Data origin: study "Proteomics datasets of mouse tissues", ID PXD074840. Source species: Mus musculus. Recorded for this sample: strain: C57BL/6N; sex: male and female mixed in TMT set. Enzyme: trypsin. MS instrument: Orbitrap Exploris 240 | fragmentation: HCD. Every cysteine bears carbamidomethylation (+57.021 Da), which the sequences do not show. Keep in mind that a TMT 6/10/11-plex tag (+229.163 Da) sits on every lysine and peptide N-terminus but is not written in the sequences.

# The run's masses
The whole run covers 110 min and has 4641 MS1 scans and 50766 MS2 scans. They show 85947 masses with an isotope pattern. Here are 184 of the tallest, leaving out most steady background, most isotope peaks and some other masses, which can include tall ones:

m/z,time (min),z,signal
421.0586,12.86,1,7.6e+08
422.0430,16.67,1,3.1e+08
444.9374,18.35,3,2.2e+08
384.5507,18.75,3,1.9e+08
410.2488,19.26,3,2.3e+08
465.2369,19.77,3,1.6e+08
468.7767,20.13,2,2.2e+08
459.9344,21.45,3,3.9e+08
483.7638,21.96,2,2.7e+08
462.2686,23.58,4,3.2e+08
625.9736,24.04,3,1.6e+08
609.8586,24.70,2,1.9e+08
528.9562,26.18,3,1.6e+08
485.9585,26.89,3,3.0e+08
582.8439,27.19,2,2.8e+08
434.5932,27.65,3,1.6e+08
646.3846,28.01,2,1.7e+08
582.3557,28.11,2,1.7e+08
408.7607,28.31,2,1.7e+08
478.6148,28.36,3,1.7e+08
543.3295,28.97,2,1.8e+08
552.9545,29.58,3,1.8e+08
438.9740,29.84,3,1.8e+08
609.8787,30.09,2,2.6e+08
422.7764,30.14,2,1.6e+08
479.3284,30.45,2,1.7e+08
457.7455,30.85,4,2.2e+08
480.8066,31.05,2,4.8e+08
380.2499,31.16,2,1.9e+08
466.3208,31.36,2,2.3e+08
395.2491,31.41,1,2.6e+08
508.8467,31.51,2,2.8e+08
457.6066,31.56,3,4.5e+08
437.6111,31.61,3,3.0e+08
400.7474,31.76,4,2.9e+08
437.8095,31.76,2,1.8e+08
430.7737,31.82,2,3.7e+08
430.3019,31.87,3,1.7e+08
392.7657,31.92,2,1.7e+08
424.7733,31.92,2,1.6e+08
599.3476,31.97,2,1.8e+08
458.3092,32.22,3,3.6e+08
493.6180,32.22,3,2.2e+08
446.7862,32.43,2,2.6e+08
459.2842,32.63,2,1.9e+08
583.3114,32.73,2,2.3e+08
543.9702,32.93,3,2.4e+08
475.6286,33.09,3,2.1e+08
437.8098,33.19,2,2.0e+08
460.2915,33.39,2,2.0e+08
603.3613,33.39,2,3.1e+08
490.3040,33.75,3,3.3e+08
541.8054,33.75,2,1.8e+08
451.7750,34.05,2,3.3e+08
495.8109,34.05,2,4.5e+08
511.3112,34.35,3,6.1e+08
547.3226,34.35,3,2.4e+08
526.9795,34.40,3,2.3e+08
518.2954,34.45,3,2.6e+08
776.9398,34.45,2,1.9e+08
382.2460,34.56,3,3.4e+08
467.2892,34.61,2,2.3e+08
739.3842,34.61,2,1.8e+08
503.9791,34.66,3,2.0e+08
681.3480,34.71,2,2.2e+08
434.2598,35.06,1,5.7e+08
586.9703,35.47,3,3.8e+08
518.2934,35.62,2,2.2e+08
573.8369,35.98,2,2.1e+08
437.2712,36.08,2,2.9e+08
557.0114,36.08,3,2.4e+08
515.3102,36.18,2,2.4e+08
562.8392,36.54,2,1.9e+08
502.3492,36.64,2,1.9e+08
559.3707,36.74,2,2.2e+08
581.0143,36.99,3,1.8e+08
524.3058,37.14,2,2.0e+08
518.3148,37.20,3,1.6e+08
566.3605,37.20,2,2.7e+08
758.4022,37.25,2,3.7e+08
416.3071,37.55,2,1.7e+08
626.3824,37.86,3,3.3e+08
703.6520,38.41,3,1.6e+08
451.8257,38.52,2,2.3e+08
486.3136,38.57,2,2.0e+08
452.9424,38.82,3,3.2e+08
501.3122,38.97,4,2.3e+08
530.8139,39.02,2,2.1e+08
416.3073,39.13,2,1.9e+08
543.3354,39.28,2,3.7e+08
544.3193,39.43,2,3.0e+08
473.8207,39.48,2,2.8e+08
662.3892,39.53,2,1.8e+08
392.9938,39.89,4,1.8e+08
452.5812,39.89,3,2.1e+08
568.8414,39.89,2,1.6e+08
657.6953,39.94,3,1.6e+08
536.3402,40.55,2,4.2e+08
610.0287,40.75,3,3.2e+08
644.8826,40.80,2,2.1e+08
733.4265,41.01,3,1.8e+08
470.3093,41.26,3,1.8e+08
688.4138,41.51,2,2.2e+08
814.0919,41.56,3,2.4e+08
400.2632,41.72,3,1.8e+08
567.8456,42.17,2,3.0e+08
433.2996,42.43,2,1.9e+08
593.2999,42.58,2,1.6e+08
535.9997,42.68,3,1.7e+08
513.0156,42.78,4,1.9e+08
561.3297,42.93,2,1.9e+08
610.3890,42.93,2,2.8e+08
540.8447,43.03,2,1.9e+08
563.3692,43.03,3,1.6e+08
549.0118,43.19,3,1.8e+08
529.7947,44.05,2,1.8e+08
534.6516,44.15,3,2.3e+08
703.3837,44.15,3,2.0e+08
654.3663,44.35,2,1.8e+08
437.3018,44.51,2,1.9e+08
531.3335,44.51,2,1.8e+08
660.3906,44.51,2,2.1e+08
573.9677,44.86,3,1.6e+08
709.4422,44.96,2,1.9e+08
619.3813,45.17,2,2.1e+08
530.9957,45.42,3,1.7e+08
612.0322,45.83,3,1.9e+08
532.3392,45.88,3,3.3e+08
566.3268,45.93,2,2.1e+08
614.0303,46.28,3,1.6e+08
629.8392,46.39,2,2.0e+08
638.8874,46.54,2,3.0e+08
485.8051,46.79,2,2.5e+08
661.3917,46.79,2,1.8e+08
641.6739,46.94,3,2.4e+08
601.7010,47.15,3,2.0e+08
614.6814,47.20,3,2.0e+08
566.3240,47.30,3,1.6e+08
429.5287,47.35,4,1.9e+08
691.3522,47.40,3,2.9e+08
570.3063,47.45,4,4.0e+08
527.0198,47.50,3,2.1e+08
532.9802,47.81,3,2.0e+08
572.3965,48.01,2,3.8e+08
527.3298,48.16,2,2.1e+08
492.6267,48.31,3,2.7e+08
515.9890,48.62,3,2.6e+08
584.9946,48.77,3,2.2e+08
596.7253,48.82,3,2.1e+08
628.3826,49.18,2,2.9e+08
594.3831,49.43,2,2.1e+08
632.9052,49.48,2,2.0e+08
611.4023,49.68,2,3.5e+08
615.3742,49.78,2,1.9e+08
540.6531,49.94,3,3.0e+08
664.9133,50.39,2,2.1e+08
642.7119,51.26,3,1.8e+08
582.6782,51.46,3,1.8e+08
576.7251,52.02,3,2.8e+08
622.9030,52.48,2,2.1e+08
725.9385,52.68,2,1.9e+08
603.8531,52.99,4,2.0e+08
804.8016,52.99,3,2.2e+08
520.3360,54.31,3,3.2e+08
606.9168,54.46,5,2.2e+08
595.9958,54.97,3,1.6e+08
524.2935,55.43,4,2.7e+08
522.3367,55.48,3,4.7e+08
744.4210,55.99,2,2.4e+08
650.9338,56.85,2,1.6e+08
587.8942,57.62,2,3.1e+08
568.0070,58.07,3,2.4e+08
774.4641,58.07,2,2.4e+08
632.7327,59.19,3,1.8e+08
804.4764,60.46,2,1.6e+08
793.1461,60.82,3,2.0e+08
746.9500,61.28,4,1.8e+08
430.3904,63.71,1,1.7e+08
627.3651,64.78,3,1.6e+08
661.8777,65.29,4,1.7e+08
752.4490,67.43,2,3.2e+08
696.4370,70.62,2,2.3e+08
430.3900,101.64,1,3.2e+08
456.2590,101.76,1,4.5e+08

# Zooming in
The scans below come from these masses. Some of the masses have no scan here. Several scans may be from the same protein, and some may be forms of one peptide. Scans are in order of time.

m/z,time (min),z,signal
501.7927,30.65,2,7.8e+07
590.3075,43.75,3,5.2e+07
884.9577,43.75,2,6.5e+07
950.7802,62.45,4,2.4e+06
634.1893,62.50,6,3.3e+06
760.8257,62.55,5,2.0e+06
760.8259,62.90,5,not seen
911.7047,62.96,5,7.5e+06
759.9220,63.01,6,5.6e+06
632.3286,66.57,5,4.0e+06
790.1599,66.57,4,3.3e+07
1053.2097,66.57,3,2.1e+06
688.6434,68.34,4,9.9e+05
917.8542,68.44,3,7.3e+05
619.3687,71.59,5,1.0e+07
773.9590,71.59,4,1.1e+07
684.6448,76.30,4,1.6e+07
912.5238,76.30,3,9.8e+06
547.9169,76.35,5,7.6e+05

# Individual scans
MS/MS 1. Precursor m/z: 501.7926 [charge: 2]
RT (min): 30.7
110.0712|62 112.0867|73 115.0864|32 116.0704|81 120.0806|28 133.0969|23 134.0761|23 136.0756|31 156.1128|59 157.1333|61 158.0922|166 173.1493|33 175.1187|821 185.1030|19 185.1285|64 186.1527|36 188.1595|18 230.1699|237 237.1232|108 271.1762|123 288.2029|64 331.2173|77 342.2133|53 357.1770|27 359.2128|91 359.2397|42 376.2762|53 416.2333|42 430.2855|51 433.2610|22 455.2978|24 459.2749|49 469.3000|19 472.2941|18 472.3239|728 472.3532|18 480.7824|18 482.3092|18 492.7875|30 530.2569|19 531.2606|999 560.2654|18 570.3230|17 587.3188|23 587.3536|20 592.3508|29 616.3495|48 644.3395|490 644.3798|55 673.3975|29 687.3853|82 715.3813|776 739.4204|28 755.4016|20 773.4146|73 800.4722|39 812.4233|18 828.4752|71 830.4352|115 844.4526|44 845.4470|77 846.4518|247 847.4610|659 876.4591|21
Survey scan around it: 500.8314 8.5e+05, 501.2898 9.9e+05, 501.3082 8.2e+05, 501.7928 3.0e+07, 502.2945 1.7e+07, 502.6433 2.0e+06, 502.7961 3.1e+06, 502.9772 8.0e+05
Annotation: y1 175.1187; y2 288.2029; y3 359.2397; y4 472.3239; y5 587.3536; b1 359.2128; b2 416.2333; b3 531.2606; b4 644.3395; b5 715.3813; y1-NH3 158.0922; y2-NH3 271.1762; y3-NH3 342.2133; y4-NH3 455.2978; y5-NH3 570.3230; a1 331.2173; a4 616.3495; a5 687.3853; precursor-H2O^2 492.7875; internal IA-CO 157.1333; internal IA 185.1285; internal GDIA 357.1770; immonium R-NH3 112.0867; tag ion 230.1699
Match: EGDIAIR (0.99)

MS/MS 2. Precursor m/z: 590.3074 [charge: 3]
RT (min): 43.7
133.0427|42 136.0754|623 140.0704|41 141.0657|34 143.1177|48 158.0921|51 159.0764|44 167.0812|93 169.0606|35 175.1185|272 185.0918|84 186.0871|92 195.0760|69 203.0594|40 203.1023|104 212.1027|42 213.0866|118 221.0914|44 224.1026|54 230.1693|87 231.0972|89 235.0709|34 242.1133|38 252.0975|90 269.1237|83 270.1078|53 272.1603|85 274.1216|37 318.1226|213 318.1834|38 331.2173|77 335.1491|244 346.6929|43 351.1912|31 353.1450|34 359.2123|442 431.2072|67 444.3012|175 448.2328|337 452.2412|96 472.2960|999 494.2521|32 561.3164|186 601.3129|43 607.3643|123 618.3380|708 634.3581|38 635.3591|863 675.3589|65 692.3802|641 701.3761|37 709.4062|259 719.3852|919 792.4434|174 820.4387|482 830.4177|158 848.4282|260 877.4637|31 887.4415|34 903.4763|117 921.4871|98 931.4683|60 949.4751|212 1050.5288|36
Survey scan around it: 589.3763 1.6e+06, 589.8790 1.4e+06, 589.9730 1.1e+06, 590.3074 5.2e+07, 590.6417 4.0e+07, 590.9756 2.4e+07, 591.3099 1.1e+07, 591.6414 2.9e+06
Annotation: y1 175.1185; y2 335.1491; y3 448.2328; y4 561.3164; y5 618.3380; y6 719.3852; y7 848.4282; y8 949.4751; b1 359.2123; b2 472.2960; b3 635.3591; b4 692.3802; b5 820.4387; b6 921.4871; b7 1050.5288; y1-NH3 158.0921; y2-NH3 318.1226; y3-NH3 431.2072; y5-NH3 601.3129; y6-H2O 701.3761; y6-H2O^2 351.1912; y7-H2O 830.4177; y8-H2O 931.4683; b6-H2O 903.4763; a1 331.2173; a2 444.3012; a3 607.3643; a5 792.4434; internal TG-H2O 141.0657; internal TG 159.0764; internal GQ 186.0871; internal TE-CO 203.1023; internal TE-H2O 213.0866; internal YG 221.0914; internal TE 231.0972; internal TGL 272.1603; internal IC 274.1216; immonium C(cam) 133.0427; immonium Y 136.0754; tag ion 230.1693
Match: EIYGQTETGLICR (0.99)

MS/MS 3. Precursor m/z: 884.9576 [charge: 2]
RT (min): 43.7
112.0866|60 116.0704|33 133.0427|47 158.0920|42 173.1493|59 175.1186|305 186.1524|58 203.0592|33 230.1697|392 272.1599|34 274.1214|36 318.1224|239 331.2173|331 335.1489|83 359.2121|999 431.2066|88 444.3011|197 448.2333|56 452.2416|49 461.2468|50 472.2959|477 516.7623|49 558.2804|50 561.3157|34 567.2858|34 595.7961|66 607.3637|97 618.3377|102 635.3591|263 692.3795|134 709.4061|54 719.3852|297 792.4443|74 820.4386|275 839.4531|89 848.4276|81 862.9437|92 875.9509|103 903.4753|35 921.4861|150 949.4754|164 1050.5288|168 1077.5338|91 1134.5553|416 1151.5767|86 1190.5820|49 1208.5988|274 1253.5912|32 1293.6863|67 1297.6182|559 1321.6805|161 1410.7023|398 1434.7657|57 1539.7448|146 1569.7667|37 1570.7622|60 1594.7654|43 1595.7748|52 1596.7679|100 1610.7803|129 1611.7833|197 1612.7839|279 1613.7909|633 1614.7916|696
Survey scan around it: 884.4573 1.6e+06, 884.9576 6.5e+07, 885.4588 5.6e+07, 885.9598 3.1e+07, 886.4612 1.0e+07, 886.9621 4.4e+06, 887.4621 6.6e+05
Same neutral mass as scan 2, at another charge and at about the same time. The peaks in common include scan 2's y1, y2, y3, y4, y5, y6, y7 and y8.
Annotation: y1 175.1186; y2 335.1489; y3 448.2333; y4 561.3157; y5 618.3377; y6 719.3852; y7 848.4276; y8 949.4754; y9 1077.5338; y10 1134.5553; y11 1297.6182; y12 1410.7023; b1 359.2121; b2 472.2959; b3 635.3591; b4 692.3795; b5 820.4386; b6 921.4861; b7 1050.5288; b8 1151.5767; b9 1208.5988; b10 1321.6805; b11 1434.7657; y1-NH3 158.0920; y2-NH3 318.1224; y3-NH3 431.2066; b6-H2O 903.4753; b9-H2O 1190.5820; a1 331.2173; a2 444.3011; a3 607.3637; a5 792.4443; a10 1293.6863; precursor-H2O^2 875.9509; internal TGL 272.1599; internal IC 274.1214; immonium R-NH3 112.0866; immonium C(cam) 133.0427; tag ion 230.1697
Match: EIYGQTETGLICR (0.99)

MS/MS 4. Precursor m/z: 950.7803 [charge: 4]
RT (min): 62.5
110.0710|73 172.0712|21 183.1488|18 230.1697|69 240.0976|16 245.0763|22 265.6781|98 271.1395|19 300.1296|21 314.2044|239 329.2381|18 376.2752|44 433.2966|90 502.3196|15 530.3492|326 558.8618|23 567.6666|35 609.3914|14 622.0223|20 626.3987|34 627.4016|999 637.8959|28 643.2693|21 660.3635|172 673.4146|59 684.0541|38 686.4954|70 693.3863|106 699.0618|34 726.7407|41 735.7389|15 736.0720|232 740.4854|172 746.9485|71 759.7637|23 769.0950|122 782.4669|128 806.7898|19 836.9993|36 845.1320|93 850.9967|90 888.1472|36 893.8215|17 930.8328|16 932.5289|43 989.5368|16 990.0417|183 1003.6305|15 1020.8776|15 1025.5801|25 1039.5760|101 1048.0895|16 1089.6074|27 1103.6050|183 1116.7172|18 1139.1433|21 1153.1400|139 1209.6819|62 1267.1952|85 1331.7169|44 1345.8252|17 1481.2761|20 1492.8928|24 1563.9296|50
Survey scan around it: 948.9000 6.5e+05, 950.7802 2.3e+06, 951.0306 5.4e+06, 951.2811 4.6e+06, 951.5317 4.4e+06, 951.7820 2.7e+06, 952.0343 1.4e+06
Annotation: y1 376.2752; y2 433.2966; y3 530.3492; y3^2 265.6781; y4 627.4016; y4^2 314.2044; y5 740.4854; b1 329.2381; b2 686.4954; b5 1003.6305; b5^2 502.3196; b6 1116.7172; b6^2 558.8618; b8^2 637.8959; b9 1345.8252; b9^2 673.4146; b10 1492.8928; b10^2 746.9485; b11 1563.9296; b11^2 782.4669; b12^2 850.9967; b12^3 567.6666; b13^2 932.5289; b13^3 622.0223; b14^2 990.0417; b14^3 660.3635; b15^2 1039.5760; b15^3 693.3863; b16^2 1103.6050; b16^3 736.0720; b17^2 1153.1400; b17^3 769.0950; b18^2 1209.6819; b18^3 806.7898; b19^2 1267.1952; b19^3 845.1320; b20^2 1331.7169; b20^3 888.1472; b21^3 930.8328; b23^2 1481.2761; b24^3 1020.8776; y4-H2O 609.3914; internal GN 172.0712; internal DE 245.0763; internal GNV 271.1395; internal QGN 300.1296; immonium H 110.0710; tag ion 230.1697
Match: VKPGYLGTAFAHYDVQVIDEQGNVLPPGK (0.99)

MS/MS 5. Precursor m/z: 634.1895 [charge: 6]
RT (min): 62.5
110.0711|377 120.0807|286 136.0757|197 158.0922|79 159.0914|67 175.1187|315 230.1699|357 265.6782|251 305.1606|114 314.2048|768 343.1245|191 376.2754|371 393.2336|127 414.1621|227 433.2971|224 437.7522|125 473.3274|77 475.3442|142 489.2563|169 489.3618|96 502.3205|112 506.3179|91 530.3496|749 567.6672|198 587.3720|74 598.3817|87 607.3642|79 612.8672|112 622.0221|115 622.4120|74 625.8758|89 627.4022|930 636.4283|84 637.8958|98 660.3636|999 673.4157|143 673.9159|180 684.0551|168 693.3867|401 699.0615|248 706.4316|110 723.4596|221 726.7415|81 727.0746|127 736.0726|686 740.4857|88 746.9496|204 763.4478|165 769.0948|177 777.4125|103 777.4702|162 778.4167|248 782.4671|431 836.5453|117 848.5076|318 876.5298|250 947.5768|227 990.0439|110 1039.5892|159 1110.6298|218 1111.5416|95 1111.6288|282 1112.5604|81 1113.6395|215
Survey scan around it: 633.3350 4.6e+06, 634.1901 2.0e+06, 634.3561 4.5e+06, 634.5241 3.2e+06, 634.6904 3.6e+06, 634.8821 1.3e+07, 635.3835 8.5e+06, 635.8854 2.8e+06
The same neutral mass as scan 4, at another charge and at about the same time. Shared peaks include scan 4's b17^3, y1, y2, y3, y3^2, y4, y4^2 and y5.
Annotation: y1 376.2754; y2 433.2971; y3 530.3496; y3^2 265.6782; y4 627.4022; y4^2 314.2048; y5 740.4857; b5^2 502.3205; b7^2 587.3720; b8^2 637.8958; b9^2 673.4157; b10^2 746.9496; b11^2 782.4671; b12^3 567.6672; b13^3 622.0221; b14^2 990.0439; b14^3 660.3636; b15^3 693.3867; b16^3 736.0726; b17^3 769.0948; y5-NH3 723.4596; immonium H 110.0711; immonium F 120.0807; immonium Y 136.0757; tag ion 230.1699; b9^2+i 673.9159
Match: VKPGYLGTAFAHYDVQVIDEQGNVLPPGK (0.99)
Probably co-isolated: YLTVAAVFR/2 at m/z 634.88, with y1 175.1187; b2 506.3179; b3 607.3642; b4 706.4316; y7 763.4478; b5 777.4702; b6 848.5076; y8 876.5298; b7 947.5768

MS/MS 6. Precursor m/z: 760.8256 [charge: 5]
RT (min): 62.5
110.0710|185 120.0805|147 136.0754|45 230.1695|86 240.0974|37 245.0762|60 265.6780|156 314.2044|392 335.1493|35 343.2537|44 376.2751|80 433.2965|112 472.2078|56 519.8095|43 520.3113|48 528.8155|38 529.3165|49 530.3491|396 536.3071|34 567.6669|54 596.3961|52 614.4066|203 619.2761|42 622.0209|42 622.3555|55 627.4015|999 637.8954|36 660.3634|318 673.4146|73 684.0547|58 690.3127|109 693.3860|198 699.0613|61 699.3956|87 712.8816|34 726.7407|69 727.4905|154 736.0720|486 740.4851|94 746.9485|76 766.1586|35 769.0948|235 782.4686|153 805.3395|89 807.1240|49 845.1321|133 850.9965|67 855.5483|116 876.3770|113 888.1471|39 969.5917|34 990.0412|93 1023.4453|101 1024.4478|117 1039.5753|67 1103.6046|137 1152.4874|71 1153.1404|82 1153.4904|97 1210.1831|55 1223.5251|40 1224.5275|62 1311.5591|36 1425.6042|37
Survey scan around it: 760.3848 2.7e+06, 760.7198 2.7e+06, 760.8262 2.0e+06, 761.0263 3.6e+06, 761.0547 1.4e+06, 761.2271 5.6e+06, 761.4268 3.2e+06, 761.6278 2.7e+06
Same neutral mass as scan 4, at another charge and at about the same time. Recurring here: that scan's b20^3, y1, y2, y3, y3^2, y4, y4^2 and y5.
Annotation: y1 376.2751; y2 433.2965; y3 530.3491; y3^2 265.6780; y4 627.4015; y4^2 314.2044; y5 740.4851; b8^2 637.8954; b9^2 673.4146; b10^2 746.9485; b11^2 782.4686; b12^2 850.9965; b12^3 567.6669; b13^3 622.0209; b14^2 990.0412; b14^3 660.3634; b15^2 1039.5753; b15^3 693.3860; b16^2 1103.6046; b16^3 736.0720; b17^2 1153.1404; b17^3 769.0948; b19^3 845.1321; b20^3 888.1471; internal DE 245.0762; immonium H 110.0710; immonium F 120.0805; immonium Y 136.0754; tag ion 230.1695; b13^3+i 622.3555
Match: VKPGYLGTAFAHYDVQVIDEQGNVLPPGK (0.99)
Probably co-isolated: IIGTLQNSAEFADAFHCR/3 at m/z 760.38, with y2 335.1493; y3 472.2078; b4 614.4066; y4 619.2761; y5 690.3127; b5 727.4905; y6 805.3395; b6 855.5483; y7 876.3770; b7 969.5917; y8 1023.4453; y9 1152.4874; y10 1223.5251

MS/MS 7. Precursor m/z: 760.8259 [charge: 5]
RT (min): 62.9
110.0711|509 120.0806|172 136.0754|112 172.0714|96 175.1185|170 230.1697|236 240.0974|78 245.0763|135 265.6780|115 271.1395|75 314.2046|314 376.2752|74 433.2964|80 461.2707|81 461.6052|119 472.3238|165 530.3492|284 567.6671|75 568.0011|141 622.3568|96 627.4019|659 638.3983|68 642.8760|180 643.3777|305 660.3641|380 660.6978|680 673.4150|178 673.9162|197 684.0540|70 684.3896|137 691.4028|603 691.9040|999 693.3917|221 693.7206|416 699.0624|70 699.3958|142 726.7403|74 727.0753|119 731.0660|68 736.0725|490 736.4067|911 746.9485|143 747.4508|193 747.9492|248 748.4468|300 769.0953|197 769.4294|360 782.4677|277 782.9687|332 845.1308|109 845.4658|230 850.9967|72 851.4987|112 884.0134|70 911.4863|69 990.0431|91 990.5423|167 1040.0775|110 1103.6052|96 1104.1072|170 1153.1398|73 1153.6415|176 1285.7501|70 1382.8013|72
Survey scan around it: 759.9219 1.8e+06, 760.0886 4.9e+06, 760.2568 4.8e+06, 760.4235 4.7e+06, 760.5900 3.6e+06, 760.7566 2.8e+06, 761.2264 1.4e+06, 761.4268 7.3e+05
The same neutral mass as scan 5, at another charge and at about the same time. Shared peaks include that scan's b16^3, b17^3, y1, y2, y3, y3^2, y4 and y4^2.
Annotation: y1 376.2752; y2 433.2964; y3 530.3492; y3^2 265.6780; y4 627.4019; y4^2 314.2046; b9^2 673.4150; b10^2 746.9485; b11^2 782.4677; b12^2 850.9967; b12^3 567.6671; b14^2 990.0431; b14^3 660.3641; b15^3 693.3917; b16^2 1103.6052; b16^3 736.0725; b17^2 1153.1398; b17^3 769.0953; b19^3 845.1308; internal GNV 271.1395; immonium H 110.0711; immonium F 120.0806; immonium Y 136.0754; tag ion 230.1697; b12^3+i 568.0011; b14^3+i 660.6978; b9^2+i 673.9162; b15^3+i 693.7206; b16^3+i 736.4067; b10^2+i 747.4508; b10^2+2i 747.9492; b10^2+3i 748.4468; b17^3+i 769.4294; b11^2+i 782.9687; b19^3+i 845.4658; b12^2+i 851.4987; b14^2+i 990.5423; b16^2+i 1104.1072; b17^2+i 1153.6415
Match: VKPGYLGTAFAHYDVQVIDEQGNVLPPGK (0.90)

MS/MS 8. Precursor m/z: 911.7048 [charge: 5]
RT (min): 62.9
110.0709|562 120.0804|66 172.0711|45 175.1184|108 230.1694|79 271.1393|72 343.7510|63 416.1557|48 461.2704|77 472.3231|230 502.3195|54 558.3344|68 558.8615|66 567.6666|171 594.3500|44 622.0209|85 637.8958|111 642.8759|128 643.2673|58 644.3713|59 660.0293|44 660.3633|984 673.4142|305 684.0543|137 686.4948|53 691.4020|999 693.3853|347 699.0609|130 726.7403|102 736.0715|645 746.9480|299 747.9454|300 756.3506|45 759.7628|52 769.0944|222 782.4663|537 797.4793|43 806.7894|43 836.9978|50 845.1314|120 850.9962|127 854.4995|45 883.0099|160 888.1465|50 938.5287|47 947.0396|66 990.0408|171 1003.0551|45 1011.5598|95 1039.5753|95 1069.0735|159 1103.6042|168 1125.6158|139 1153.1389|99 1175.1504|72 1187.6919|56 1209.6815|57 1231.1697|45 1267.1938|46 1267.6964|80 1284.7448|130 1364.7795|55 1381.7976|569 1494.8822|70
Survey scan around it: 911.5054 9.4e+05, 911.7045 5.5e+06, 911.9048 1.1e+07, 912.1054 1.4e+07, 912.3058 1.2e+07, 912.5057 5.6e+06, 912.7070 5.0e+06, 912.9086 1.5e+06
Compared with scan 5, the neutral mass is about 754.39 Da heavier. Shared peaks include that scan's b11^2, b12^3, b13^3, b14^2, b14^3, b15^3, b16^3 and b17^3. Moved by the same mass, divided by the ion's charge: that scan's y2 to 1187.6919 (y9 here), y3 to 1284.7448 (y10 here), y3^2 to 642.8759 (y10^2 here), y4 to 1381.7976 (y11 here), y4^2 to 691.4020 (y11^2 here).
Annotation: y1 175.1184; y4 472.3231; y6 644.3713; y9 1187.6919; y9^2 594.3500; y10 1284.7448; y10^2 642.8759; y11 1381.7976; y11^2 691.4020; y11^3 461.2704; y12 1494.8822; y12^2 747.9454; y13^2 797.4793; y14^2 854.4995; y15^2 883.0099; y16^2 947.0396; y17^2 1011.5598; y18^2 1069.0735; y19^2 1125.6158; y20^2 1175.1504; b2 686.4948; b2^2 343.7510; b5^2 502.3195; b6^2 558.8615; b8^2 637.8958; b9^2 673.4142; b10^2 746.9480; b11^2 782.4663; b12^2 850.9962; b12^3 567.6666; b13^3 622.0209; b14^2 990.0408; b14^3 660.3633; b15^2 1039.5753; b15^3 693.3853; b16^2 1103.6042; b16^3 736.0715; b17^2 1153.1389; b17^3 769.0944; b18^2 1209.6815; b18^3 806.7894; b19^2 1267.1938; b19^3 845.1314; b20^3 888.1465; y11-NH3 1364.7795; y16-NH3^2 938.5287; y17-NH3^2 1003.0551; internal GN 172.0711; internal GNV 271.1393; internal HYD 416.1557; immonium H 110.0709; immonium F 120.0804; tag ion 230.1694; b19^2+i 1267.6964
Match: VKPGYLGTAFAHYDVQVIDEQGNVLPPGKEGDIAIR (0.99)

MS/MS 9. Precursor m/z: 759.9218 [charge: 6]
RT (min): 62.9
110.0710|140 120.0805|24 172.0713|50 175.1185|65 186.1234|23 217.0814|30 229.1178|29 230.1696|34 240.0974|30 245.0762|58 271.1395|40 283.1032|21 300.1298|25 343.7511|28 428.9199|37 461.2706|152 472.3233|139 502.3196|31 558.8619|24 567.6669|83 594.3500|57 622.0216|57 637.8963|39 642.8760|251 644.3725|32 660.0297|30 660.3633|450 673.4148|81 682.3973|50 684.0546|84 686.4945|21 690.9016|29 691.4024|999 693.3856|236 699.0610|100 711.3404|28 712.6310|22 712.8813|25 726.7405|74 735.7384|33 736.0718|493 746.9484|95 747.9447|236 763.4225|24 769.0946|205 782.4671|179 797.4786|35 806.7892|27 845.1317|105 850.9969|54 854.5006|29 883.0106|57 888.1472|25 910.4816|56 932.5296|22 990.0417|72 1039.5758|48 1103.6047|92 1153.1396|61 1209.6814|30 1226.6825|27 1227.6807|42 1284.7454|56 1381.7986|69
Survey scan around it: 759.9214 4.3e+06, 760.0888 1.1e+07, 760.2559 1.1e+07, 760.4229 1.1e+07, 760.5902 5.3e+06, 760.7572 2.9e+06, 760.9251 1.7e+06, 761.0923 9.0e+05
Same neutral mass as scan 8, in a different charge state and at about the same time. Shared peaks include scan 8's y10^2, y11, y11^2, y11^3, y12^2, y13^2, y14^2 and y15^2.
Annotation: y1 175.1185; y4 472.3233; y6 644.3725; y9^2 594.3500; y10 1284.7454; y10^2 642.8760; y10^3 428.9199; y11 1381.7986; y11^2 691.4024; y11^3 461.2706; y12^2 747.9447; y13^2 797.4786; y14^2 854.5006; y15^2 883.0106; b2 686.4945; b2^2 343.7511; b5^2 502.3196; b6^2 558.8619; b8^2 637.8963; b9^2 673.4148; b10^2 746.9484; b11^2 782.4671; b12^2 850.9969; b12^3 567.6669; b13^2 932.5296; b13^3 622.0216; b14^2 990.0417; b14^3 660.3633; b15^2 1039.5758; b15^3 693.3856; b16^2 1103.6047; b16^3 736.0718; b17^2 1153.1396; b17^3 769.0946; b18^2 1209.6814; b18^3 806.7892; b19^3 845.1317; b20^3 888.1472; y11-H2O^2 682.3973; internal GN 172.0713; internal DE-CO 217.0814; internal ID 229.1178; internal DE 245.0762; internal GNV 271.1395; internal QGN 300.1298; immonium H 110.0710; immonium F 120.0805; tag ion 230.1696
Match: VKPGYLGTAFAHYDVQVIDEQGNVLPPGKEGDIAIR (0.99)

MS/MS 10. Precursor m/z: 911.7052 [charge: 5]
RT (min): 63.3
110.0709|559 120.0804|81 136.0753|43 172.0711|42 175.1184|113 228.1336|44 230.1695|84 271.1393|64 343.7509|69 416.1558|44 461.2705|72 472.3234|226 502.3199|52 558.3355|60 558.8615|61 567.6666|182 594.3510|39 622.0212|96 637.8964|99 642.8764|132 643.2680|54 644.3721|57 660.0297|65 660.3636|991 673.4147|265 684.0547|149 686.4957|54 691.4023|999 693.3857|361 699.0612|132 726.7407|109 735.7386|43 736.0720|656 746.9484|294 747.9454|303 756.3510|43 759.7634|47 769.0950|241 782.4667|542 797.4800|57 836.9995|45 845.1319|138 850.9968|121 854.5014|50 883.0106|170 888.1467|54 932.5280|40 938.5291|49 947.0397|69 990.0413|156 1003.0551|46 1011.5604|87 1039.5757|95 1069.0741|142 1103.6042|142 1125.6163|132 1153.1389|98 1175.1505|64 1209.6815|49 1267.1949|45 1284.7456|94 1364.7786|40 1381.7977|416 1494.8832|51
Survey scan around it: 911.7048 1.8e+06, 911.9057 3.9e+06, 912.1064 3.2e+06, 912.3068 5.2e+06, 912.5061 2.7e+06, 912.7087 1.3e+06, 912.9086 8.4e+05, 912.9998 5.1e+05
The same precursor as scan 8 and at about the same time. Shared peaks include that scan's y13^2, y14^2, y15^2, y16^2, y17^2, y18^2, y19^2 and y20^2.
Annotation: y1 175.1184; y4 472.3234; y6 644.3721; y9^2 594.3510; y10 1284.7456; y10^2 642.8764; y11 1381.7977; y11^2 691.4023; y11^3 461.2705; y12 1494.8832; y12^2 747.9454; y13^2 797.4800; y14^2 854.5014; y15^2 883.0106; y16^2 947.0397; y17^2 1011.5604; y18^2 1069.0741; y19^2 1125.6163; y20^2 1175.1505; b2 686.4957; b2^2 343.7509; b5^2 502.3199; b6^2 558.8615; b8^2 637.8964; b9^2 673.4147; b10^2 746.9484; b11^2 782.4667; b12^2 850.9968; b12^3 567.6666; b13^2 932.5280; b13^3 622.0212; b14^2 990.0413; b14^3 660.3636; b15^2 1039.5757; b15^3 693.3857; b16^2 1103.6042; b16^3 736.0720; b17^2 1153.1389; b17^3 769.0950; b18^2 1209.6815; b19^2 1267.1949; b19^3 845.1319; b20^3 888.1467; y11-NH3 1364.7786; y16-NH3^2 938.5291; y17-NH3^2 1003.0551; internal GN 172.0711; internal VQ 228.1336; internal GNV 271.1393; internal HYD 416.1558; immonium H 110.0709; immonium F 120.0804; immonium Y 136.0753; tag ion 230.1695
Match: VKPGYLGTAFAHYDVQVIDEQGNVLPPGKEGDIAIR (0.99)

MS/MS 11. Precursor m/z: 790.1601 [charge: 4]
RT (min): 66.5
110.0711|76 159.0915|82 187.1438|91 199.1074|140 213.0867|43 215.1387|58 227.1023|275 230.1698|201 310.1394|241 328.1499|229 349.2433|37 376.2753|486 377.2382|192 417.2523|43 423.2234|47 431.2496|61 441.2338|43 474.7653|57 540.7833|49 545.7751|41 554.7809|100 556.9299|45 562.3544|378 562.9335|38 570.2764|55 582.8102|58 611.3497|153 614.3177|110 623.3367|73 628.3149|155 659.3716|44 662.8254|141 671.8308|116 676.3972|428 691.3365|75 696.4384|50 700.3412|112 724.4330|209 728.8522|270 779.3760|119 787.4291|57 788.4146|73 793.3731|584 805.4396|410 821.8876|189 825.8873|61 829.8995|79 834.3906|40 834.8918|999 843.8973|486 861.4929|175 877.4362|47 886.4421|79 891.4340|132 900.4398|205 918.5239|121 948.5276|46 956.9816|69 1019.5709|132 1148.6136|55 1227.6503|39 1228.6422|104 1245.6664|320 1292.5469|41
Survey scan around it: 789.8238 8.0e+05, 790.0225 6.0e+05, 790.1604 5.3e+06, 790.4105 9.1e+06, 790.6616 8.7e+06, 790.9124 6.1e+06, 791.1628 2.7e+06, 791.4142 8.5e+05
Annotation: y1 376.2753; y2 562.3544; y3 676.3972; y4 805.4396; y5 918.5239; y6 1019.5709; y7 1148.6136; y8 1245.6664; y8^2 623.3367; b1 377.2382; b3 611.3497; b4 724.4330; b5 861.4929; b5^2 431.2496; b6 948.5276; b6^2 474.7653; b7^2 554.7809; b8^2 628.3149; b9^2 671.8308; b10^2 700.3412; b11^2 728.8522; b12^2 793.3731; b13^2 843.8973; b13^3 562.9335; b14^2 900.4398; b15^2 956.9816; y3-NH3 659.3716; y4-H2O 787.4291; y4-NH3 788.4146; y8-H2O 1227.6503; y8-NH3 1228.6422; b7-H2O^2 545.7751; b9-H2O^2 662.8254; b10-H2O^2 691.3365; b13-H2O^2 834.8918; b14-H2O^2 891.4340; a1 349.2433; a4 696.4384; internal TL-CO 187.1438; internal PE-CO 199.1074; internal TL 215.1387; internal PE 227.1023; internal PET-H2O 310.1394; internal PET 328.1499; internal LPET 441.2338; internal PETLE 570.2764; immonium H 110.0711; immonium W 159.0915; tag ion 230.1698
Match: FPHLHSCFSGGETLLPETLENWK (0.99)

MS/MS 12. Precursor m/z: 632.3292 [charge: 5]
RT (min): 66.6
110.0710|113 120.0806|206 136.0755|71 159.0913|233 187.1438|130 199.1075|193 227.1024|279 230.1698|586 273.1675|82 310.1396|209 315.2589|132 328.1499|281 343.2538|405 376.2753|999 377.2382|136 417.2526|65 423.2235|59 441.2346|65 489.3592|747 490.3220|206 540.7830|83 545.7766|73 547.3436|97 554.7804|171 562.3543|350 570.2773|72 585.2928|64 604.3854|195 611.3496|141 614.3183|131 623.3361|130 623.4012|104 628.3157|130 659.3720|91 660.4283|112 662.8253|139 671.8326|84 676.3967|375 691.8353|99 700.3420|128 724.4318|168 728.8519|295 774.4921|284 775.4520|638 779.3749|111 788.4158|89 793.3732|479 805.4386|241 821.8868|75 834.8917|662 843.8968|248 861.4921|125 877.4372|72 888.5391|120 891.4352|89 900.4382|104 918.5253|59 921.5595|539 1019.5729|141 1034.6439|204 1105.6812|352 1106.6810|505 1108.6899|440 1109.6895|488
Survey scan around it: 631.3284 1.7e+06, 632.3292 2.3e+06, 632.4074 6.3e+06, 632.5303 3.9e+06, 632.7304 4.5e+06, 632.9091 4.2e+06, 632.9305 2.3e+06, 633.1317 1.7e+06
The same neutral mass as scan 11, in a different charge state and at about the same time. Recurring here: that scan's b14^2, y1, y2, y3, y4, y5, y6 and y8^2.
Annotation: y1 376.2753; y2 562.3543; y3 676.3967; y4 805.4386; y5 918.5253; y6 1019.5729; y8^2 623.3361; b1 377.2382; b3 611.3496; b4 724.4318; b5 861.4921; b7^2 554.7804; b8^2 628.3157; b9^2 671.8326; b10^2 700.3420; b11^2 728.8519; b12^2 793.3732; b13^2 843.8968; b14^2 900.4382; y2-NH3^2 273.1675; y3-NH3 659.3720; y4-NH3 788.4158; b7-H2O^2 545.7766; b9-H2O^2 662.8253; b13-H2O^2 834.8917; b14-H2O^2 891.4352; internal PE-CO 199.1075; internal PE 227.1024; internal PET-H2O 310.1396; internal PET 328.1499; internal LPET 441.2346; internal PETLE 570.2773; immonium H 110.0710; immonium F 120.0806; immonium W 159.0913; tag ion 230.1698
Match: FPHLHSCFSGGETLLPETLENWK (0.99)
Probably co-isolated: LFGLDIK/2 at m/z 632.41, with y2 489.3592; b2 490.3220; b3 547.3436; y3 604.3854; b4 660.4283; y5 774.4921; b5 775.4520; b6 888.5391; y6 921.5595

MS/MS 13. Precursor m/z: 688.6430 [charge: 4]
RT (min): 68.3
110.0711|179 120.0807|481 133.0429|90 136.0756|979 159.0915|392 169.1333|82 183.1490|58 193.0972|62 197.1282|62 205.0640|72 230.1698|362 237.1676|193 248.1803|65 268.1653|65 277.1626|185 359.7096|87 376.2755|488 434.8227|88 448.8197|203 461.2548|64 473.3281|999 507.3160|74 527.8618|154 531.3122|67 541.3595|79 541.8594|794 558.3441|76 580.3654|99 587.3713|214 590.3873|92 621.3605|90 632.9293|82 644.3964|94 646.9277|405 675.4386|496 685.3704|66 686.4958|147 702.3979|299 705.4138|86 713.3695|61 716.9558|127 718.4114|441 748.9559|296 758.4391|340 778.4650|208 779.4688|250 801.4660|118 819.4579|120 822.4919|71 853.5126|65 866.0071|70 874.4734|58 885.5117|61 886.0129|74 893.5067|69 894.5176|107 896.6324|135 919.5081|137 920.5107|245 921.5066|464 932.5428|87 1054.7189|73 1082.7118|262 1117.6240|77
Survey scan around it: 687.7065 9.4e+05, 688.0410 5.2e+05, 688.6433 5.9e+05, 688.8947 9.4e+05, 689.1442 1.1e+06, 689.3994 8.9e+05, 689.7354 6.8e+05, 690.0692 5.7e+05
Annotation: y1 376.2755; y2 473.3281; y2^2 237.1676; y3 587.3713; y4 702.3979; y5 801.4660; b2 686.4958; b4 896.6324; b4^2 448.8197; b5 1082.7118; b5^2 541.8594; b6^2 590.3873; b7^2 646.9277; b8^2 675.4386; b9^2 748.9559; b10^2 822.4919; b11^2 866.0071; b12^2 894.5176; y4-NH3 685.3704; b12-H2O^2 885.5117; a5 1054.7189; internal GM[+15.9949] 205.0640; internal PIG 268.1653; immonium F 120.0807; immonium Y 136.0756; immonium W 159.0915; tag ion 230.1698; b12-H2O^2+i 886.0129
Match: VKPIWPIGM[+15.9949]FSGYVDNPK (0.99)

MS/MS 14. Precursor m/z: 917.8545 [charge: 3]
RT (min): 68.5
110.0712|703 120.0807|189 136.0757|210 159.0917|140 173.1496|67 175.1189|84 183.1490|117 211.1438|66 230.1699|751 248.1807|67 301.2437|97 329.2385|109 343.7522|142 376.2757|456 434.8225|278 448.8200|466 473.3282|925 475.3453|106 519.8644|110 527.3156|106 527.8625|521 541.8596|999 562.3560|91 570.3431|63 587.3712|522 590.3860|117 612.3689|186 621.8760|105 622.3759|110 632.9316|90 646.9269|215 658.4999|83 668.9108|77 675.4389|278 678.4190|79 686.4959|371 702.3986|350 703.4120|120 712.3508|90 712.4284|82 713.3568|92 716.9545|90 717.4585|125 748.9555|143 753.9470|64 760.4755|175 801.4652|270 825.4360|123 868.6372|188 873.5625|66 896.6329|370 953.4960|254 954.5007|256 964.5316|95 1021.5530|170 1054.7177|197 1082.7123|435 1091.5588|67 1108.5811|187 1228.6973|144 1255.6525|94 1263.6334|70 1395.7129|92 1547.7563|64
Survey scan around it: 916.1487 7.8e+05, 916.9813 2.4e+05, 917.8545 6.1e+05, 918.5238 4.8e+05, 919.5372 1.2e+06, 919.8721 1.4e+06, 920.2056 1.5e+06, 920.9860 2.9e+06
The same neutral mass as scan 13, at another charge and at about the same time. The peaks in common include that scan's b7^2, b8^2, b9^2, y1, y2, y3, y4 and y5.
Annotation: y1 376.2757; y2 473.3282; y3 587.3712; y4 702.3986; y5 801.4652; y6 964.5316; y7 1021.5530; y8 1108.5811; y9 1255.6525; b1 329.2385; b2 686.4959; b2^2 343.7522; b4 896.6329; b4^2 448.8200; b5 1082.7123; b5^2 541.8596; b6^2 590.3860; b7^2 646.9269; b8^2 675.4389; b9^2 748.9555; y3-NH3 570.3431; y8-NH3 1091.5588; y11-CH4SO 1395.7129; a1 301.2437; a2 658.4999; a4 868.6372; a5 1054.7177; internal PI-CO 183.1490; internal PI 211.1438; immonium F 120.0807; immonium Y 136.0757; immonium W 159.0917; tag ion 230.1699
Match: VKPIWPIGM[+15.9949]FSGYVDNPK (0.99)

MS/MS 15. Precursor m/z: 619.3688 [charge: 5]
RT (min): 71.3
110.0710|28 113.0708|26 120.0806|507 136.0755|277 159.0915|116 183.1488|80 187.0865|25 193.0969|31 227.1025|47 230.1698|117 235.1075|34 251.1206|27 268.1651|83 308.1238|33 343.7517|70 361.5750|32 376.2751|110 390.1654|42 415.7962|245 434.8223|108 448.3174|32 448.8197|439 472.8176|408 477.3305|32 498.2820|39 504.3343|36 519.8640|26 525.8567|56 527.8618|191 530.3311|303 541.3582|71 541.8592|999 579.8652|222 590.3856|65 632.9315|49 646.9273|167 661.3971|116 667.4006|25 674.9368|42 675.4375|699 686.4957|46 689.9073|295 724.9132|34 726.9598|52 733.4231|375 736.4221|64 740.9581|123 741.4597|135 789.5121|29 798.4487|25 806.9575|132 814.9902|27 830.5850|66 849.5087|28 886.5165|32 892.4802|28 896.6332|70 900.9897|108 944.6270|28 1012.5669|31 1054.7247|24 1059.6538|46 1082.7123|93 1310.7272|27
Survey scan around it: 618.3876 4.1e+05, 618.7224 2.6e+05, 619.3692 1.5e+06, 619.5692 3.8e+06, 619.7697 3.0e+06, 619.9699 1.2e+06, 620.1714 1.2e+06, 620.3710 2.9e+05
Compared with scan 13, the neutral mass is about 341.26 Da heavier. Shared peaks include scan 13's b4, b4^2, b5, b5^2, b6^2, b7^2, b8^2 and y1.
Annotation: y1 376.2751; y3 830.5850; y3^2 415.7962; y4 944.6270; y4^2 472.8176; y5 1059.6538; y5^2 530.3311; y6^2 579.8652; y7^2 661.3971; y8^2 689.9073; y9^2 733.4231; y10^2 806.9575; y12^2 900.9897; b2 686.4957; b2^2 343.7517; b4 896.6332; b4^2 448.8197; b5 1082.7123; b5^2 541.8592; b6^2 590.3856; b7^2 646.9273; b8^2 675.4375; b9^2 740.9581; b12^2 886.5165; y9-NH3^2 724.9132; y10-NH3^2 798.4487; y12-NH3^2 892.4802; internal FS 235.1075; internal PIG 268.1651; internal SGY 308.1238; immonium F 120.0806; immonium Y 136.0755; immonium W 159.0915; tag ion 230.1698; b9^2+i 741.4597
Match: VKPIWPIGMFSGYVDNPKK (0.99)

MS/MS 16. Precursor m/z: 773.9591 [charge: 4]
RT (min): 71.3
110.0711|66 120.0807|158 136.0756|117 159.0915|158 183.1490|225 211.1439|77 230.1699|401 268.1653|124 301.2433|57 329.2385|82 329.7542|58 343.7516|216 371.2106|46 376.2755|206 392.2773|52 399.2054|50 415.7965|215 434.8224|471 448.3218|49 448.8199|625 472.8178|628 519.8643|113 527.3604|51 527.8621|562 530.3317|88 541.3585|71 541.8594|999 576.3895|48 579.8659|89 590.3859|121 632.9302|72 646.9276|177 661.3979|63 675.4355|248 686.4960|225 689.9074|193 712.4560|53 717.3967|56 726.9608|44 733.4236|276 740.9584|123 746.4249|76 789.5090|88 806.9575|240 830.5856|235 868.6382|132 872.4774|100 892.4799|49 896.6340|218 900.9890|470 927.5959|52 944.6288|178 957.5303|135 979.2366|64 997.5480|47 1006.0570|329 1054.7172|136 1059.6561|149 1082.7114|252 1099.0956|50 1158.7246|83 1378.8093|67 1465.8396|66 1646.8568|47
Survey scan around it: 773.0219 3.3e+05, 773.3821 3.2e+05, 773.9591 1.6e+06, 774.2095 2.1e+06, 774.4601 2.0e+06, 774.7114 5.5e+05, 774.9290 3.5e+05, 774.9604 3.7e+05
Same neutral mass as scan 15, at another charge and at about the same time. Recurring here: scan 15's y5, y5^2, y6^2, y7^2, y8^2, y9^2, y10^2 and y12^2.
Annotation: y1 376.2755; y3 830.5856; y3^2 415.7965; y4 944.6288; y4^2 472.8178; y5 1059.6561; y5^2 530.3317; y6 1158.7246; y6^2 579.8659; y7^2 661.3979; y8 1378.8093; y8^2 689.9074; y9 1465.8396; y9^2 733.4236; y10^2 806.9575; y11^2 872.4774; y12^2 900.9890; y13^2 957.5303; y14^2 1006.0570; y15^2 1099.0956; b1 329.2385; b2 686.4960; b2^2 343.7516; b3^2 392.2773; b4 896.6340; b4^2 448.8199; b5 1082.7114; b5^2 541.8594; b6^2 590.3859; b7^2 646.9276; b8^2 675.4355; b9^2 740.9584; y4-NH3 927.5959; y12-NH3^2 892.4799; y14-NH3^2 997.5480; a1 301.2433; a4 868.6382; a5 1054.7172; internal PI-CO 183.1490; internal PI 211.1439; internal PIG 268.1653; internal PIGM 399.2054; immonium F 120.0807; immonium Y 136.0756; immonium W 159.0915; tag ion 230.1699
Match: VKPIWPIGMFSGYVDNPKK (0.99)

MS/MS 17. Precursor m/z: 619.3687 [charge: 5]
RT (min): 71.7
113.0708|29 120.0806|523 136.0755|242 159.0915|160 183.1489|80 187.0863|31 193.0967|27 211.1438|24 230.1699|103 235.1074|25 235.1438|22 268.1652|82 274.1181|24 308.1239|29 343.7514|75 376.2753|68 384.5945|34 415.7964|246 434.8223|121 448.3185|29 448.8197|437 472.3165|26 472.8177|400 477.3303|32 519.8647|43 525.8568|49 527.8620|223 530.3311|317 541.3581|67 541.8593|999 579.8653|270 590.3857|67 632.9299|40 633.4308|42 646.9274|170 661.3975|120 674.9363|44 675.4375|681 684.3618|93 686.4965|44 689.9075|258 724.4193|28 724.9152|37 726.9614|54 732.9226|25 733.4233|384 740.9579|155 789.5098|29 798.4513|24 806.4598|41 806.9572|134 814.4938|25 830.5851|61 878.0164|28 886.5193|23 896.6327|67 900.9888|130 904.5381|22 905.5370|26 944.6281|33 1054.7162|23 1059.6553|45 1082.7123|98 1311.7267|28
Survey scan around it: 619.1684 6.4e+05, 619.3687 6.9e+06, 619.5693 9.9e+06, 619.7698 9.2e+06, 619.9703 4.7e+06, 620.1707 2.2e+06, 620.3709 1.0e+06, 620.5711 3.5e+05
Same neutral mass as scan 16, in a different charge state and at about the same time. Shared peaks include scan 16's y5, y5^2, y6^2, y7^2, y8^2, y9^2, y10^2 and y12^2.
Annotation: y1 376.2753; y3 830.5851; y3^2 415.7964; y4 944.6281; y4^2 472.8177; y5 1059.6553; y5^2 530.3311; y6^2 579.8653; y7^2 661.3975; y8^2 689.9075; y9^2 733.4233; y10^2 806.9572; y12^2 900.9888; b2 686.4965; b2^2 343.7514; b4 896.6327; b4^2 448.8197; b5 1082.7123; b5^2 541.8593; b6^2 590.3857; b7^2 646.9274; b8^2 675.4375; b9^2 740.9579; b10^2 814.4938; b12^2 886.5193; y9-H2O^2 724.4193; y9-NH3^2 724.9152; y10-NH3^2 798.4513; a5 1054.7162; internal PI-CO 183.1489; internal PI 211.1438; internal FS 235.1074; internal PIG 268.1652; internal SGY 308.1239; immonium F 120.0806; immonium Y 136.0755; immonium W 159.0915; tag ion 230.1699
Match: VKPIWPIGMFSGYVDNPKK (0.99)

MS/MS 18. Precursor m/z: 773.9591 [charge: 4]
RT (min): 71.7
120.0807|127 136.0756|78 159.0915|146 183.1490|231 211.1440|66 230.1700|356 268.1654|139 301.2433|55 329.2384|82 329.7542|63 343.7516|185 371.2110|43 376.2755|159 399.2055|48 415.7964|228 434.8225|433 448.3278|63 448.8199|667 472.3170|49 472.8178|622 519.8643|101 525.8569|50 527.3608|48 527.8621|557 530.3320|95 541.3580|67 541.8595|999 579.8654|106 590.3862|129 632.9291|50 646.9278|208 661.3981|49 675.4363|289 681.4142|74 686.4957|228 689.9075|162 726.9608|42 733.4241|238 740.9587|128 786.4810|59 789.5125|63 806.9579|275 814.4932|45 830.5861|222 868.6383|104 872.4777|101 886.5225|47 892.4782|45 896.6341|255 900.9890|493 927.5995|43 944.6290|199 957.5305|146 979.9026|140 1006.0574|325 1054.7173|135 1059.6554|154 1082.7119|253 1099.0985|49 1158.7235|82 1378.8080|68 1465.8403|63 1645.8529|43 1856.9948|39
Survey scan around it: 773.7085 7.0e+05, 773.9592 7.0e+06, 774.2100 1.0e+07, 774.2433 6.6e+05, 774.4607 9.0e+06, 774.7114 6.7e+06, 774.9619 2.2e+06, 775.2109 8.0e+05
Same precursor as scan 16 and at about the same time. Recurring here: that scan's y9, y9^2, y10^2, y11^2, y12^2, y13^2, y14^2 and y15^2.
Annotation: y1 376.2755; y3 830.5861; y3^2 415.7964; y4 944.6290; y4^2 472.8178; y5 1059.6554; y5^2 530.3320; y6 1158.7235; y6^2 579.8654; y7^2 661.3981; y8 1378.8080; y8^2 689.9075; y9 1465.8403; y9^2 733.4241; y10^2 806.9579; y11^2 872.4777; y12^2 900.9890; y13^2 957.5305; y14^2 1006.0574; y15^2 1099.0985; b1 329.2384; b2 686.4957; b2^2 343.7516; b4 896.6341; b4^2 448.8199; b5 1082.7119; b5^2 541.8595; b6^2 590.3862; b7^2 646.9278; b8^2 675.4363; b9^2 740.9587; b10^2 814.4932; b12^2 886.5225; y4-NH3 927.5995; y12-NH3^2 892.4782; a1 301.2433; a4 868.6383; a5 1054.7173; internal PI-CO 183.1490; internal PI 211.1440; internal PIG 268.1654; internal PIGM 399.2055; immonium F 120.0807; immonium Y 136.0756; immonium W 159.0915; tag ion 230.1700
Match: VKPIWPIGMFSGYVDNPKK (0.99)

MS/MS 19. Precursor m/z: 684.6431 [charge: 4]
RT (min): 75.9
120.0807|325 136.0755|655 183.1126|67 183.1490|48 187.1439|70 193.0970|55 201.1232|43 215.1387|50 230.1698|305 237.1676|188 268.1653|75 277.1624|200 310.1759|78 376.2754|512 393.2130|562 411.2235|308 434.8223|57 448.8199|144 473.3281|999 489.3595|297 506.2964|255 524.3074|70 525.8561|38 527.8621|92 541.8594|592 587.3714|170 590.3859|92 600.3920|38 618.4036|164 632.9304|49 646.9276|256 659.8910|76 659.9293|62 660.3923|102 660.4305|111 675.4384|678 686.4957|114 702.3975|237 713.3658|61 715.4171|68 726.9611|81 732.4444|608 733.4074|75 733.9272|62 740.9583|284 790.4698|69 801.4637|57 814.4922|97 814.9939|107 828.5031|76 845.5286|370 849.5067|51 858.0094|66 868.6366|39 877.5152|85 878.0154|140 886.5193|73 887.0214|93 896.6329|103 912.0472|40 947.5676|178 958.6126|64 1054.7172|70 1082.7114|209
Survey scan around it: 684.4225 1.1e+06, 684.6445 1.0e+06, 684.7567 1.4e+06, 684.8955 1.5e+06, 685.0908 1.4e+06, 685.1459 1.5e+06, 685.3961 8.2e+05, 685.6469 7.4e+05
Compared with scan 14, the neutral mass is about 16.00 Da lighter. Recurring here: that scan's b6^2, b7^2, b8^2, y1, y2, y3, y4 and y5. Shifted by that mass, divided by the ion's charge: scan 14's b9^2 to 740.9583.
Annotation: y1 376.2754; y2 473.3281; y2^2 237.1676; y3 587.3714; y4 702.3975; y5 801.4637; b2 686.4957; b4 896.6329; b4^2 448.8199; b5 1082.7114; b5^2 541.8594; b6^2 590.3859; b7^2 646.9276; b8^2 675.4384; b9^2 740.9583; b10^2 814.4922; b11^2 858.0094; b12^2 886.5193; b9-NH3^2 732.4444; b12-H2O^2 877.5152; a4 868.6366; a5 1054.7172; internal PIG 268.1653; immonium F 120.0807; immonium Y 136.0755; tag ion 230.1698; b10^2+i 814.9939; b12-H2O^2+i 878.0154; b12^2+i 887.0214
Match: VKPIWPIGMFSGYVDNPK (0.99)

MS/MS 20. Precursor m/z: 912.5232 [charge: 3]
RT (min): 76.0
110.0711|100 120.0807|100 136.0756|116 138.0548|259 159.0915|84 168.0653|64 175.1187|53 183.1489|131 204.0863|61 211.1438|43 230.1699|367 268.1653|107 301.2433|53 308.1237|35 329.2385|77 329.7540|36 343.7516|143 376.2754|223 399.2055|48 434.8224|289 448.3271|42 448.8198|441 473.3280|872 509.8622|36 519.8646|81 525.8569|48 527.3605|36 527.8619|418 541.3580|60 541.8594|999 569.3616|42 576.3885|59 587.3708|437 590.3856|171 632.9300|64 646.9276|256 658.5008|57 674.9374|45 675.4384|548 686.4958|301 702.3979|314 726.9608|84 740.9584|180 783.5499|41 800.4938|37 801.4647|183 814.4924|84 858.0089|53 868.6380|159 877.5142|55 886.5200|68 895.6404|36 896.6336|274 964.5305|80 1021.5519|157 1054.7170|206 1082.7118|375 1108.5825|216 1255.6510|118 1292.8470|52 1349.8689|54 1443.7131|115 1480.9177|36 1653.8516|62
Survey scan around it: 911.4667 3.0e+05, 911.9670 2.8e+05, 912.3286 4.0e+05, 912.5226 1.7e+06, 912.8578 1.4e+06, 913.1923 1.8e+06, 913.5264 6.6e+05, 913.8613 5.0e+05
Same neutral mass as scan 19, in a different charge state and at about the same time. The peaks in common include scan 19's b10^2, b11^2, b12^2, y1, y2, y3, y4 and y5.
Annotation: y1 376.2754; y2 473.3280; y3 587.3708; y4 702.3979; y5 801.4647; y6 964.5305; y7 1021.5519; y8 1108.5825; y9 1255.6510; y11 1443.7131; y13 1653.8516; b1 329.2385; b2 686.4958; b2^2 343.7516; b3 783.5499; b4 896.6336; b4^2 448.8198; b5 1082.7118; b5^2 541.8594; b6^2 590.3856; b7 1292.8470; b7^2 646.9276; b8 1349.8689; b8^2 675.4384; b9 1480.9177; b9^2 740.9584; b10^2 814.4924; b11^2 858.0089; b12^2 886.5200; y3-H2O 569.3616; b12-H2O^2 877.5142; a1 301.2433; a2 658.5008; a4 868.6380; a5 1054.7170; internal PI-CO 183.1489; internal PI 211.1438; internal PIG 268.1653; internal SGY 308.1237; internal PIGM 399.2055; immonium F 120.0807; immonium Y 136.0756; immonium W 159.0915; tag ion 230.1699
Match: VKPIWPIGMFSGYVDNPK (0.99)

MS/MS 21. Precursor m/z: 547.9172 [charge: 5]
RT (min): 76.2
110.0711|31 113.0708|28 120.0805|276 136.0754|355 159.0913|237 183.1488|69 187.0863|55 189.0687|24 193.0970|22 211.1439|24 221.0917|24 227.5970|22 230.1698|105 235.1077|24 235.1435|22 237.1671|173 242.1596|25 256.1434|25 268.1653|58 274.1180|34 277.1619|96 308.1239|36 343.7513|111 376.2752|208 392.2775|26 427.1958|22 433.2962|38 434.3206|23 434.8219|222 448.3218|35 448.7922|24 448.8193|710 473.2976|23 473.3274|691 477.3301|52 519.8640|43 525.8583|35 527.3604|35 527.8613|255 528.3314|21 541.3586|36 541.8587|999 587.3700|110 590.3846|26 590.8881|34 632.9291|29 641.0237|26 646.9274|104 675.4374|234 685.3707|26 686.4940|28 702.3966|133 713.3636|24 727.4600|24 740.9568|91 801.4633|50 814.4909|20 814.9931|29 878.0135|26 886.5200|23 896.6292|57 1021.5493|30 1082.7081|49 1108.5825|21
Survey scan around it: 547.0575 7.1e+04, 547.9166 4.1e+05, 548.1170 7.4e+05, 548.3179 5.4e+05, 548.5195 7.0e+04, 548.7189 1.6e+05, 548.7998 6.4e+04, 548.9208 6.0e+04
The same neutral mass as scan 20, at another charge and at about the same time. Shared peaks include that scan's b12^2, y1, y2, y3, y4, y5, y7 and y8.
Annotation: y1 376.2752; y2 473.3274; y2^2 237.1671; y3 587.3700; y4 702.3966; y5 801.4633; y7 1021.5493; y8 1108.5825; b2 686.4940; b2^2 343.7513; b3^2 392.2775; b4 896.6292; b4^2 448.8193; b5 1082.7081; b5^2 541.8587; b6^2 590.3846; b7^2 646.9274; b8^2 675.4374; b9^2 740.9568; b10^2 814.4909; b12^2 886.5200; y4-NH3 685.3707; internal PI-CO 183.1488; internal GM 189.0687; internal GY-CO 193.0970; internal PI 211.1439; internal GY 221.0917; internal FS 235.1077; internal PIG 268.1653; internal SGY 308.1239; immonium F 120.0805; immonium Y 136.0754; immonium W 159.0913; tag ion 230.1698; b6^2+i 590.8881; b10^2+i 814.9931
Match: VKPIWPIGMFSGYVDNPK (0.99)

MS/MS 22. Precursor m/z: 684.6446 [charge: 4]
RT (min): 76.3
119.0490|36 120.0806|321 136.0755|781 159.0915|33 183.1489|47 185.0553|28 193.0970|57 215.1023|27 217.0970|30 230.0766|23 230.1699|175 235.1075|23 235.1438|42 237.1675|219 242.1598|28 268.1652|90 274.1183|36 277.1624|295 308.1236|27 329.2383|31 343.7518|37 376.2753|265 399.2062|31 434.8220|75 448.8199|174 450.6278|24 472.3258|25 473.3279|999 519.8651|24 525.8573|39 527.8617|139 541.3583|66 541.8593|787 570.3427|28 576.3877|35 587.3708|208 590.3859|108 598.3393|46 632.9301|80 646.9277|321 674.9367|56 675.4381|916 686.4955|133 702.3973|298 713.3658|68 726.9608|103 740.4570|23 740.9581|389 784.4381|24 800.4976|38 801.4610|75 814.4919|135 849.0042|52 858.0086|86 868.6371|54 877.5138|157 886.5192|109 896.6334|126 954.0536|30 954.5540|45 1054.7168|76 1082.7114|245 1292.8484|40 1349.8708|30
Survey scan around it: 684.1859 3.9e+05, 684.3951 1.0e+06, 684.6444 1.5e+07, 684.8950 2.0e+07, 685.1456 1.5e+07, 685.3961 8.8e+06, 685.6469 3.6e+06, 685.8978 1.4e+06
The same neutral mass as scan 21, in a different charge state and at about the same time. Recurring here: that scan's b10^2, b12^2, y1, y2, y2^2, y3, y4 and y5.
Annotation: y1 376.2753; y2 473.3279; y2^2 237.1675; y3 587.3708; y4 702.3973; y5 801.4610; b1 329.2383; b2 686.4955; b2^2 343.7518; b4 896.6334; b4^2 448.8199; b5 1082.7114; b5^2 541.8593; b6^2 590.3859; b7 1292.8484; b7^2 646.9277; b8 1349.8708; b8^2 675.4381; b9^2 740.9581; b10^2 814.4919; b11^2 858.0086; b12^2 886.5192; y3-NH3 570.3427; y5-NH3 784.4381; b11-H2O^2 849.0042; b12-H2O^2 877.5138; a4 868.6371; a5 1054.7168; internal VD 215.1023; internal FS-H2O 217.0970; internal DN 230.0766; internal FS 235.1075; internal PIG 268.1652; internal SGY 308.1236; internal PIGM 399.2062; immonium F 120.0806; immonium Y 136.0755; immonium W 159.0915; tag ion 230.1699
Match: VKPIWPIGMFSGYVDNPK (0.99)

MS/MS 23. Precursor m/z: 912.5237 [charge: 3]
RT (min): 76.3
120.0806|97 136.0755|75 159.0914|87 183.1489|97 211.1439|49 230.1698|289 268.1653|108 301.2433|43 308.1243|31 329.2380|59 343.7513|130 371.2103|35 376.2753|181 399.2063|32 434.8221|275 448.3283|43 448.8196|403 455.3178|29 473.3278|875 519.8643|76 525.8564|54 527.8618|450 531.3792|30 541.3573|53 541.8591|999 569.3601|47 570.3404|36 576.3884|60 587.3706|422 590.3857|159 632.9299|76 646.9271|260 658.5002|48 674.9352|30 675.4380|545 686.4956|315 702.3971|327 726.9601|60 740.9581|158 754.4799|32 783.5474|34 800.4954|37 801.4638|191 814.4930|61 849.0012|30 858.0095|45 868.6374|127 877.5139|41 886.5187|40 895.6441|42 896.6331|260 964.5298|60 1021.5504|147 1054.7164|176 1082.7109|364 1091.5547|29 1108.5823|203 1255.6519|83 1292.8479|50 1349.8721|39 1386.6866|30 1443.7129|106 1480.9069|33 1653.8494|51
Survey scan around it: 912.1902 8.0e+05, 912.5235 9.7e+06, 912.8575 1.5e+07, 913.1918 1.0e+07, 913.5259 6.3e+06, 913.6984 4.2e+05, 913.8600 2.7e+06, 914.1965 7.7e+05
The same neutral mass as scan 22, in a different charge state and at about the same time. The peaks in common include scan 22's b10^2, b11^2, b12^2, y1, y2, y3, y4 and y5.
Annotation: y1 376.2753; y2 473.3278; y3 587.3706; y4 702.3971; y5 801.4638; y6 964.5298; y7 1021.5504; y8 1108.5823; y9 1255.6519; y10 1386.6866; y11 1443.7129; y13 1653.8494; b1 329.2380; b2 686.4956; b2^2 343.7513; b3 783.5474; b4 896.6331; b4^2 448.8196; b5 1082.7109; b5^2 541.8591; b6^2 590.3857; b7 1292.8479; b7^2 646.9271; b8 1349.8721; b8^2 675.4380; b9 1480.9069; b9^2 740.9581; b10^2 814.4930; b11^2 858.0095; b12^2 886.5187; y2-H2O 455.3178; y3-H2O 569.3601; y3-NH3 570.3404; y8-NH3 1091.5547; b11-H2O^2 849.0012; b12-H2O^2 877.5139; a1 301.2433; a2 658.5002; a4 868.6374; a5 1054.7164; internal PI-CO 183.1489; internal PI 211.1439; internal PIG 268.1653; internal SGY 308.1243; internal PIGM 399.2063; internal KPIW 754.4799; immonium F 120.0806; immonium Y 136.0755; immonium W 159.0914; tag ion 230.1698
Match: VKPIWPIGMFSGYVDNPK (0.99)

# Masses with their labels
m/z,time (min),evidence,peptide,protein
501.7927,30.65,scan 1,EGDIAIR,Acsm2
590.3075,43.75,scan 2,EIYGQTETGLICR,Acsm2
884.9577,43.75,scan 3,EIYGQTETGLICR,Acsm2
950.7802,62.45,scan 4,VKPGYLGTAFAHYDVQVIDEQGNVLPPGK,Acsm2
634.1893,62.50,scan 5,VKPGYLGTAFAHYDVQVIDEQGNVLPPGK,Acsm2
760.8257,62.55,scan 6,VKPGYLGTAFAHYDVQVIDEQGNVLPPGK,Acsm2
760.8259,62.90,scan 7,VKPGYLGTAFAHYDVQVIDEQGNVLPPGK,Acsm2
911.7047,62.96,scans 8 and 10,VKPGYLGTAFAHYDVQVIDEQGNVLPPGKEGDIAIR,Acsm2
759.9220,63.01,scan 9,VKPGYLGTAFAHYDVQVIDEQGNVLPPGKEGDIAIR,Acsm2
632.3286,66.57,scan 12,FPHLHSCFSGGETLLPETLENWK,Acsm2
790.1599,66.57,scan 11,FPHLHSCFSGGETLLPETLENWK,Acsm2
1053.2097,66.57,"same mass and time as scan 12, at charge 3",FPHLHSCFSGGETLLPETLENWK,Acsm2
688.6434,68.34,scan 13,VKPIWPIGM[+15.9949]FSGYVDNPK,Acsm2
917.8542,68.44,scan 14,VKPIWPIGM[+15.9949]FSGYVDNPK,Acsm2
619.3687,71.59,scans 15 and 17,VKPIWPIGMFSGYVDNPKK,Acsm2
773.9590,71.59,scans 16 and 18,VKPIWPIGMFSGYVDNPKK,Acsm2
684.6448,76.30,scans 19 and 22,VKPIWPIGMFSGYVDNPK,Acsm2
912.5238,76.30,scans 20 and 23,VKPIWPIGMFSGYVDNPK,Acsm2
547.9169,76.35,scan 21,VKPIWPIGMFSGYVDNPK,Acsm2

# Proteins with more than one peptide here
- Scans 1, 2, 3, 4, 5, 6, 7, 8, 9, 10, 11, 12, 13, 14, 15, 16, 17, 18, 19, 20, 21, 22 and 23: 7 peptides of Acyl-coenzyme A synthetase ACSM2, mitochondrial (Acsm2, Q8K0L3). These scans cover residues 329-351, 360-372 and 379-433 of its 575 residues.